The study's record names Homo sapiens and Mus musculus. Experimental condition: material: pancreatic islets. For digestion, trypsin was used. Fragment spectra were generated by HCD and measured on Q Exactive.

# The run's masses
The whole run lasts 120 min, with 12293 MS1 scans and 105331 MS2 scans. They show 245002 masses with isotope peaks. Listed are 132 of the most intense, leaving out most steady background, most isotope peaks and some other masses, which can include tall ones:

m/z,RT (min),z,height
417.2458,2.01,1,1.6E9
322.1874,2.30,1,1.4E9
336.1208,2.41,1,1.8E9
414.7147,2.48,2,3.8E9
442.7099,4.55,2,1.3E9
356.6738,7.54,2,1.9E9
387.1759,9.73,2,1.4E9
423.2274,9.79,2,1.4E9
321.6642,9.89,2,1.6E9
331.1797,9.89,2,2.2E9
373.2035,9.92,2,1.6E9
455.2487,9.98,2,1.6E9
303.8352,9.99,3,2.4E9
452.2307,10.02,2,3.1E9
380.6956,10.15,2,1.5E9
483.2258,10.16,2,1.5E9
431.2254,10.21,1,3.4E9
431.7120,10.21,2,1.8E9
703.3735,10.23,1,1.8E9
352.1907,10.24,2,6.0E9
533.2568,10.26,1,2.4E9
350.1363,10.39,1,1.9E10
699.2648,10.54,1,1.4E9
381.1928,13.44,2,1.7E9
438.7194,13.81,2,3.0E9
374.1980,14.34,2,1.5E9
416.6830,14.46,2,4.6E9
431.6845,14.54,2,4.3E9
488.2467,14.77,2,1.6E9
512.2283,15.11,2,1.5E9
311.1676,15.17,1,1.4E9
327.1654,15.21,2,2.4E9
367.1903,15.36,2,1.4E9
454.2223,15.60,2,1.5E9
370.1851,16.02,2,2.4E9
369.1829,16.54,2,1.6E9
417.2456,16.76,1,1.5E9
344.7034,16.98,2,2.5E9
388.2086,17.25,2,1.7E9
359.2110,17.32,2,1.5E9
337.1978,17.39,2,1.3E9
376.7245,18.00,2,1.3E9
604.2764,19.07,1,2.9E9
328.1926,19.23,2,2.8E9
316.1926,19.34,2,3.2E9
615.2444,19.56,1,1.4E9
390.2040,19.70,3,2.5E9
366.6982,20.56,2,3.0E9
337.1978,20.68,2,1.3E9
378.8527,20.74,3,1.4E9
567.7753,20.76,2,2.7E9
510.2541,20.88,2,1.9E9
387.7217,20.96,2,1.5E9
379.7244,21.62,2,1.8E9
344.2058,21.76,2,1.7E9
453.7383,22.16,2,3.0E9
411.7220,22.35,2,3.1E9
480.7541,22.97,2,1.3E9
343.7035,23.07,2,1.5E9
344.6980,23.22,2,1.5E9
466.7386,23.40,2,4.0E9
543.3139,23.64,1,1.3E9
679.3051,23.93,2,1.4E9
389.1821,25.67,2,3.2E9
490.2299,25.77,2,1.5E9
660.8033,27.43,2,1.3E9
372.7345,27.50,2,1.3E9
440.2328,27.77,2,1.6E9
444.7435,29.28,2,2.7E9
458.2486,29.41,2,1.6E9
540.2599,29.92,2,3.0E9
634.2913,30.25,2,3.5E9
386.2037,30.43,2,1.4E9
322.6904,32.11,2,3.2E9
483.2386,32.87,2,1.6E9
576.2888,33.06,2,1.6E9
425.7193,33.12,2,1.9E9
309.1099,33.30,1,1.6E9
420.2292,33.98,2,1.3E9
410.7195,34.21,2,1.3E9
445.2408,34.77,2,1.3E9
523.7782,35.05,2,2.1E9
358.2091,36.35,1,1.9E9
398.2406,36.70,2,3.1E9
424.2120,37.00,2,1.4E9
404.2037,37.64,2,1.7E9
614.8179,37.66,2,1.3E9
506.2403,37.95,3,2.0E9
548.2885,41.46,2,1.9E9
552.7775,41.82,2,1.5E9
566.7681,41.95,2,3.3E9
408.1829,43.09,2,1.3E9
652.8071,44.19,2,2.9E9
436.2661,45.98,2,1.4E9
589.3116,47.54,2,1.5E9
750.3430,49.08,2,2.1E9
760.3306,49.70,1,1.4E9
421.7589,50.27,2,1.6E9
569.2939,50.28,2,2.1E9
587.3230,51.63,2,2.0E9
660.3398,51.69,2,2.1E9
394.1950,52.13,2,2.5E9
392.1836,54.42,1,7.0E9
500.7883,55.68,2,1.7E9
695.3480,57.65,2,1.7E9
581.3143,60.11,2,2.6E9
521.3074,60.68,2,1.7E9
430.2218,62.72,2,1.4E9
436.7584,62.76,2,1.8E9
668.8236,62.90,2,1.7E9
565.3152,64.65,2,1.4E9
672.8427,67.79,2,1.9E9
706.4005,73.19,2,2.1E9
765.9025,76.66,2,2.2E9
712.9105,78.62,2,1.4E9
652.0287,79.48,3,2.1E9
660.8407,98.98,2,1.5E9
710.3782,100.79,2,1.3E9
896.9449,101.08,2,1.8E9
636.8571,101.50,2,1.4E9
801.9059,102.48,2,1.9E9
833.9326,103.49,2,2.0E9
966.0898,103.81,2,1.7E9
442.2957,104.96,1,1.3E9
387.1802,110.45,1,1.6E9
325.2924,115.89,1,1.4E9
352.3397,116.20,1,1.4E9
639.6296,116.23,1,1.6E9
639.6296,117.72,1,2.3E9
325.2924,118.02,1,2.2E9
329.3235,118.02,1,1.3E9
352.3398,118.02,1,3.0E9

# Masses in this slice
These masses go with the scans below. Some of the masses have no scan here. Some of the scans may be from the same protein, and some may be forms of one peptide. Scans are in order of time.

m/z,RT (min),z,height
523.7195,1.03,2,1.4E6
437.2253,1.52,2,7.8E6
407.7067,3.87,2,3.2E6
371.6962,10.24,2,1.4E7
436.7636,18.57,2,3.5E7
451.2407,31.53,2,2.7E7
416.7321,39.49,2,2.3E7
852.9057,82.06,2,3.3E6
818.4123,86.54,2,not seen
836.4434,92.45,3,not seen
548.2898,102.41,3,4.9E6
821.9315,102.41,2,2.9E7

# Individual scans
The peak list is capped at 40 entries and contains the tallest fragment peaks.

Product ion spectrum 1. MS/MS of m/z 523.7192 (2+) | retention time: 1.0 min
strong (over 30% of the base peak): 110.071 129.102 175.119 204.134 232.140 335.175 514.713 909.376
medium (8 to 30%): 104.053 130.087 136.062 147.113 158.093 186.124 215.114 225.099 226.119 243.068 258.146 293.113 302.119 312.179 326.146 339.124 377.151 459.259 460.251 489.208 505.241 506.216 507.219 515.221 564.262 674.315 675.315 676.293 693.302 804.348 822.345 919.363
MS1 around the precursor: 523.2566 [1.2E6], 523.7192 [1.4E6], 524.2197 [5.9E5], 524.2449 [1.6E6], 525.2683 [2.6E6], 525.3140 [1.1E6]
Fragment matches: [(175.119, "y1"), (564.262, "y4"), (693.302, "y5"), (822.345, "y6"), (909.376, "y7"), (225.099, "b2"), (158.093, "y1-NH3"), (326.146, "a3"), (514.713, "precursor-H2O(2+)"), (110.071, "imm. H")]
Likeliest peptide: HSEETC(cam)QR
Match probability: 0.99
Source protein: NAD(+) hydrolase SARM1 (SARM1, Q6SZW1)

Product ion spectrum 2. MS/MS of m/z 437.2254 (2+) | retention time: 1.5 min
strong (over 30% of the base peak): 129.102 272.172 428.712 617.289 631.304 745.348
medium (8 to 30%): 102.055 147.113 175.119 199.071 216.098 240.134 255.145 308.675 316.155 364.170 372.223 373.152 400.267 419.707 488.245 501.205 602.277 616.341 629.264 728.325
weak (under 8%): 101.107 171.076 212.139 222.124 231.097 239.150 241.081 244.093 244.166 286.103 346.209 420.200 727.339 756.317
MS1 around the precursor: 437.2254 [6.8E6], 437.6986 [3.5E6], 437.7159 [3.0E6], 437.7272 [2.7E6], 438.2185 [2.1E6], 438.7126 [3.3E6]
Fragment matches: [(175.119, "y1"), (272.172, "y2"), (488.245, "y4"), (617.289, "y5"), (745.348, "y6"), (602.277, "b5"), (255.145, "y2-NH3"), (727.339, "y6-H2O"), (728.325, "y6-NH3"), (364.170, "y6-H2O(2+)"), (239.150, "b2-H2O"), (240.134, "b2-NH3"), (101.107, "a1"), (428.712, "precursor-NH3(2+)"), (102.055, "imm. E")]
Likeliest peptide: KQESEPR
Match probability: 0.99
Source protein: Etoposide-induced protein 2.4 homolog (EI24, O14681)

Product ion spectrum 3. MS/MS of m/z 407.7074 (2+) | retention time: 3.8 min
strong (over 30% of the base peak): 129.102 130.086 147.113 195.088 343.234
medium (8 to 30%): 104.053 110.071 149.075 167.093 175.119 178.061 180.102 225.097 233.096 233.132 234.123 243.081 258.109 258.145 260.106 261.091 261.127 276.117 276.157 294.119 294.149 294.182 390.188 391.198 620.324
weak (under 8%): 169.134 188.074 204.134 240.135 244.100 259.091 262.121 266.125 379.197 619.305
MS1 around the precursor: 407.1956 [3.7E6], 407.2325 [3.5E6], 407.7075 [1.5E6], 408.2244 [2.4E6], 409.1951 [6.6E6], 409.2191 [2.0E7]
Fragment matches: [(147.113, "y1"), (620.324, "y6"), (379.197, "y7(2+)"), (195.088, "b2"), (266.125, "b3"), (129.102, "y1-H2O"), (130.086, "y1-NH3"), (276.117, "b6-H2O(2+)"), (167.093, "a2"), (110.071, "imm. H")]
Likeliest peptide: GHATDSVK
Match probability: 0.99
Source protein: Pogo transposable element with KRAB domain (POGK, Q9P215)

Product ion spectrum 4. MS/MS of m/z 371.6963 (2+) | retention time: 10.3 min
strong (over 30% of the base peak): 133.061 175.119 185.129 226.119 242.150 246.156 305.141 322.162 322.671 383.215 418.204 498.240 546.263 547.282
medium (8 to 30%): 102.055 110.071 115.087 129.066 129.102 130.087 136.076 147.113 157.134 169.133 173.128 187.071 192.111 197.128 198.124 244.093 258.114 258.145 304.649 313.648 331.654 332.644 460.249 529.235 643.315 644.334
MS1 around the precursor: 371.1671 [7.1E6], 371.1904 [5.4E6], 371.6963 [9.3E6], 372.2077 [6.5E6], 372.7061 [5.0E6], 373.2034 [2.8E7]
Fragment matches: [(175.119, "y1"), (418.204, "y4"), (546.263, "y5"), (643.315, "y6"), (322.162, "y6(2+)"), (197.128, "b2"), (529.235, "y5-NH3"), (313.648, "y6-NH3(2+)"), (169.133, "a2"), (244.093, "internal GAD")]
Likeliest peptide: VPQGADR
Match probability: 0.90
Source protein: Putative hydroxypyruvate isomerase (HYI, Q5T013)

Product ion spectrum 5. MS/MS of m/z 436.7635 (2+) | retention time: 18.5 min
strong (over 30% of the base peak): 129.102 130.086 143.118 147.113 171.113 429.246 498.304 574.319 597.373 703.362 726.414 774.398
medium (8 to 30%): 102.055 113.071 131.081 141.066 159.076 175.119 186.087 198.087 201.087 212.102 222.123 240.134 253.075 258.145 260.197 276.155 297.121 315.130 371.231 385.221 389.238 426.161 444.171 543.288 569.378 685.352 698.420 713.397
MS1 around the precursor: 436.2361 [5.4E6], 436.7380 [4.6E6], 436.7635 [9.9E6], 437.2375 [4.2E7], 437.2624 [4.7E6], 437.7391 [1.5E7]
Fragment matches: [(147.113, "y1"), (276.155, "y2"), (389.238, "y3"), (574.319, "y5"), (597.373, "b6"), (726.414, "b7"), (129.102, "y1-H2O"), (130.086, "y1-NH3"), (258.145, "y2-H2O"), (371.231, "y3-H2O"), (569.378, "a6"), (698.420, "a7"), (102.055, "imm. E")]
Likeliest peptide: KVAGQLEK
Match probability: 0.85
Lower-ranked matches: VREIVEK (0.10)
The fragments do not clearly separate these candidates.
Source protein: Probable RNA-binding protein 19 (RBM19, Q9Y4C8)

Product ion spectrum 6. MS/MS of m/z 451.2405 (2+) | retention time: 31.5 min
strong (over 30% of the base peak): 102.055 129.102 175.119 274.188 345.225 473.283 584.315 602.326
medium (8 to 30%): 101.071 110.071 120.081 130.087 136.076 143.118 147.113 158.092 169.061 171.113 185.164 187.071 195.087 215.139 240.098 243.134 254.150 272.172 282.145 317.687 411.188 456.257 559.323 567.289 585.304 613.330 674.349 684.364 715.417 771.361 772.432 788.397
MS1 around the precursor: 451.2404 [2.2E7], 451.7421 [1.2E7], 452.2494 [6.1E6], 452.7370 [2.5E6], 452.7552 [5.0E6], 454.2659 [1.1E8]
Fragment matches: [(175.119, "y1"), (274.188, "y2"), (345.225, "y3"), (473.283, "y4"), (602.326, "y5"), (772.432, "y7"), (187.071, "b2"), (158.092, "y1-NH3"), (456.257, "y4-NH3"), (584.315, "y5-H2O"), (585.304, "y5-NH3"), (169.061, "b2-H2O"), (282.145, "b3-H2O"), (411.188, "b4-H2O"), (102.055, "a1"), (143.118, "internal GL-CO"), (171.113, "internal GL"), (215.139, "internal LE-CO"), (243.134, "internal LE"), (101.071, "imm. Q")]
Likeliest peptide: EGLEQAVR
Match probability: 0.99
Source protein: Putative hydroxypyruvate isomerase (HYI, Q5T013)

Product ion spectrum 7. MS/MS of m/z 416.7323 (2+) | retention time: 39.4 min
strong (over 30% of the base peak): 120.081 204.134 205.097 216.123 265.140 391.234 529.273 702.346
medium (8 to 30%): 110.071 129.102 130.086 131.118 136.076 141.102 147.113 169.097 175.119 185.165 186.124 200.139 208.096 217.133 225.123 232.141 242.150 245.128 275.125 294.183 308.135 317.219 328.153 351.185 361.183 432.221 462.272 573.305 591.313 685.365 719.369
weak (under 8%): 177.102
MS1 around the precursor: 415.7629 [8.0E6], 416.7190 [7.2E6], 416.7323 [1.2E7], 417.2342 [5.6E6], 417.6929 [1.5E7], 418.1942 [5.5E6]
Fragment matches: [(147.113, "y1"), (294.183, "y2"), (391.234, "y3"), (462.272, "y4"), (591.313, "y5"), (242.150, "b3"), (129.102, "y1-H2O"), (130.086, "y1-NH3"), (573.305, "y5-H2O"), (120.081, "imm. F")]
Likeliest peptide: AVAEAPFK
Match probability: 0.98
Source protein: Structure-specific endonuclease subunit EME1 (EME1, Q96AY2)
Likely co-fragmented peptide: FGVPAEGR (2+, m/z 416.72): y1 175.119, b2 205.097, y2 232.141, y3 361.183, y4 432.221, y5 529.273, y7 685.365

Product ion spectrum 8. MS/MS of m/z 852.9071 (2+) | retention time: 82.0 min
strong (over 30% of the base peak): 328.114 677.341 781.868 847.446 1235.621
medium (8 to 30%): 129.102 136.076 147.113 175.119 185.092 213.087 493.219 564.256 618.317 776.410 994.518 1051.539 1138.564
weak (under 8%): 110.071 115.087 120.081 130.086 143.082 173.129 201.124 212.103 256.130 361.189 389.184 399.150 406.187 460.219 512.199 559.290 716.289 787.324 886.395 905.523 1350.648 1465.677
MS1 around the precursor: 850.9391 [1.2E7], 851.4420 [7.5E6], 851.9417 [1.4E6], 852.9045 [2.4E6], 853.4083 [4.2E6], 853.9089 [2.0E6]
Fragment matches: [(175.119, "y1"), (406.187, "y3"), (493.219, "y4"), (564.256, "y5"), (677.341, "y6"), (776.410, "y7"), (847.446, "y8"), (994.518, "y9"), (1051.539, "y10"), (1138.564, "y11"), (1235.621, "y12"), (618.317, "y12(2+)"), (1350.648, "y13"), (1465.677, "y14"), (781.868, "y15(2+)"), (143.082, "b2"), (115.087, "a2"), (185.092, "internal PS"), (213.087, "internal PD"), (328.114, "internal PDD"), (389.184, "internal PSGF"), (399.150, "internal APDD"), (460.219, "internal PSGFA"), (512.199, "internal PDDPS"), (559.290, "internal PSGFAV"), (120.081, "imm. F")]
Likeliest peptide: AAPDDPSGFAVLASC(cam)AR
Match probability: 0.99
Source protein: Sedoheptulokinase (SHPK, Q9UHJ6)

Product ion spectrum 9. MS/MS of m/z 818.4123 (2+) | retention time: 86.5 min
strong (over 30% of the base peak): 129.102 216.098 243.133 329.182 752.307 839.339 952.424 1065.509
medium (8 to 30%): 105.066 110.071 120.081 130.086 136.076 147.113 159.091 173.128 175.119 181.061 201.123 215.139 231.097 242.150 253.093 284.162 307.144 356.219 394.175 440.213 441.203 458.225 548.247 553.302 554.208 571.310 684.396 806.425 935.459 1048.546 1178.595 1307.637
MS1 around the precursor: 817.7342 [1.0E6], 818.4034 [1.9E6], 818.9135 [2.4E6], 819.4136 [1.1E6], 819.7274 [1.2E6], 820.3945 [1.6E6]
Fragment matches: [(147.113, "y1"), (307.144, "y2"), (394.175, "y3"), (554.208, "y4"), (752.307, "y6"), (839.339, "y7"), (952.424, "y8"), (1065.509, "y9"), (1178.595, "y10"), (1307.637, "y11"), (216.098, "b2"), (329.182, "b3"), (458.225, "b4"), (571.310, "b5"), (684.396, "b6"), (129.102, "y1-H2O"), (130.086, "y1-NH3"), (440.213, "b4-H2O"), (441.203, "b4-NH3"), (553.302, "b5-H2O"), (173.128, "internal IS-CO"), (201.123, "internal IS"), (215.139, "internal LE-CO"), (242.150, "internal QL"), (243.133, "internal LE"), (356.219, "internal LEL")]
Likeliest peptide: SQLELLISPTC(cam)SC(cam)K
Match probability: 0.99
Source protein: Sister chromatid cohesion protein PDS5 homolog A (PDS5A, Q29RF7)

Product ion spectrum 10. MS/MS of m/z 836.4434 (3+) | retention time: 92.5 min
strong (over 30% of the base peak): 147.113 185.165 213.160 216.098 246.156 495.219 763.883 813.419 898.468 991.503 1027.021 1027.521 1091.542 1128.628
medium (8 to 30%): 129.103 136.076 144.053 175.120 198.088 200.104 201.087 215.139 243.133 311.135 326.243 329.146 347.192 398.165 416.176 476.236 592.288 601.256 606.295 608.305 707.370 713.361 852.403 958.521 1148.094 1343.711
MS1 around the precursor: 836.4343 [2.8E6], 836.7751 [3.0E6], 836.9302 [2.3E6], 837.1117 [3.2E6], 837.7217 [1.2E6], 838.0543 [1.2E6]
Fragment matches: [(175.120, "y1"), (246.156, "y2"), (606.295, "y12(2+)"), (713.361, "y14(2+)"), (763.883, "y15(2+)"), (813.419, "y16(2+)"), (898.468, "y18(2+)"), (991.503, "y20(2+)"), (1027.021, "y21(2+)"), (1091.542, "y22(2+)"), (1148.094, "y23(2+)"), (213.160, "b2"), (326.243, "b3"), (185.165, "a2"), (201.087, "internal EA"), (215.139, "internal TI"), (243.133, "internal LE"), (1027.521, "y21(2+) M+1")]
Likeliest peptide: VLLEAGEGLVTITPTTGSD(-h2o)GRPDAR
Match probability: 0.15
Lower-ranked matches: VLLEAGEGLVTITPTTGSDGRPD(-h2o)AR (0.15)
The fragments leave the site open.
Source protein: Dipeptidyl peptidase 3 (DPP3, Q9NY33), if the peptide is right

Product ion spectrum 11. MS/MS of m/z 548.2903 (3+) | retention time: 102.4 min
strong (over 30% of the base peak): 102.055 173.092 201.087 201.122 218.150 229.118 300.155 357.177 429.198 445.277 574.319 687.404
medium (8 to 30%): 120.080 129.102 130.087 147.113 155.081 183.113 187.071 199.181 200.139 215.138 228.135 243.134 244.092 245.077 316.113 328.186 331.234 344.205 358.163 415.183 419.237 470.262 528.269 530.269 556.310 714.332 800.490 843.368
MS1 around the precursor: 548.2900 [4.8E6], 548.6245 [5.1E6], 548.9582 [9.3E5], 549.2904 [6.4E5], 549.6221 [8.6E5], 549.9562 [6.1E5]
Fragment matches: [(147.113, "y1"), (218.150, "y2"), (331.234, "y3"), (445.277, "y4"), (574.319, "y5"), (687.404, "y6"), (344.205, "y6(2+)"), (800.490, "y7"), (201.087, "b2"), (300.155, "b3"), (429.198, "b4"), (528.269, "b5"), (714.332, "b7"), (843.368, "b8"), (129.102, "y1-H2O"), (130.087, "y1-NH3"), (200.139, "y2-H2O"), (201.122, "y2-NH3"), (556.310, "y5-H2O"), (173.092, "a2"), (187.071, "internal AD"), (215.138, "internal EL-CO"), (228.135, "internal NL"), (229.118, "internal EV"), (243.134, "internal EL"), (244.092, "internal EN"), (245.077, "internal DE"), (316.113, "internal ADE"), (328.186, "internal VEV"), (357.177, "internal LEN"), (358.163, "internal EVE"), (415.183, "internal EVAD"), (470.262, "internal LLEN"), (102.055, "imm. E")]
Likeliest peptide: AEVEVADELLENLAK
Match probability: 0.99
Source protein: Golgi to ER traffic protein 4 homolog (GET4, Q7L5D6)

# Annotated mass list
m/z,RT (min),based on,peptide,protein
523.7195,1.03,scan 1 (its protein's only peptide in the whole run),HSEETC(cam)QR,SARM1 (rests on one peptide)
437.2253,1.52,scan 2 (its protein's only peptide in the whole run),KQESEPR,EI24 (rests on one peptide)
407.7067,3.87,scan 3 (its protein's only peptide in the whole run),GHATDSVK,POGK (rests on one peptide)
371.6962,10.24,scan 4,VPQGADR,HYI
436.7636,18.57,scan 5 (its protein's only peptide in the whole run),KVAGQLEK,RBM19 (rests on one peptide)
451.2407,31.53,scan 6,EGLEQAVR,HYI
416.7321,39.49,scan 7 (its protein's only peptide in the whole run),AVAEAPFK,EME1 (rests on one peptide)
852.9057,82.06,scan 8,AAPDDPSGFAVLASC(cam)AR,SHPK
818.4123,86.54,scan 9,SQLELLISPTC(cam)SC(cam)K,PDS5A
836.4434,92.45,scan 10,VLLEAGEGLVTITPTTGSD(-h2o)GRPDAR (only a guess),"DPP3, if the peptide is right"
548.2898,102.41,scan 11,AEVEVADELLENLAK,GET4
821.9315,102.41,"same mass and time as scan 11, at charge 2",AEVEVADELLENLAK,GET4

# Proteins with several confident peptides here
- Scans 4 and 6: 2 peptides of Putative hydroxypyruvate isomerase (HYI, Q5T013). These scans cover residues 88-95 and 112-118 of its 277 residues.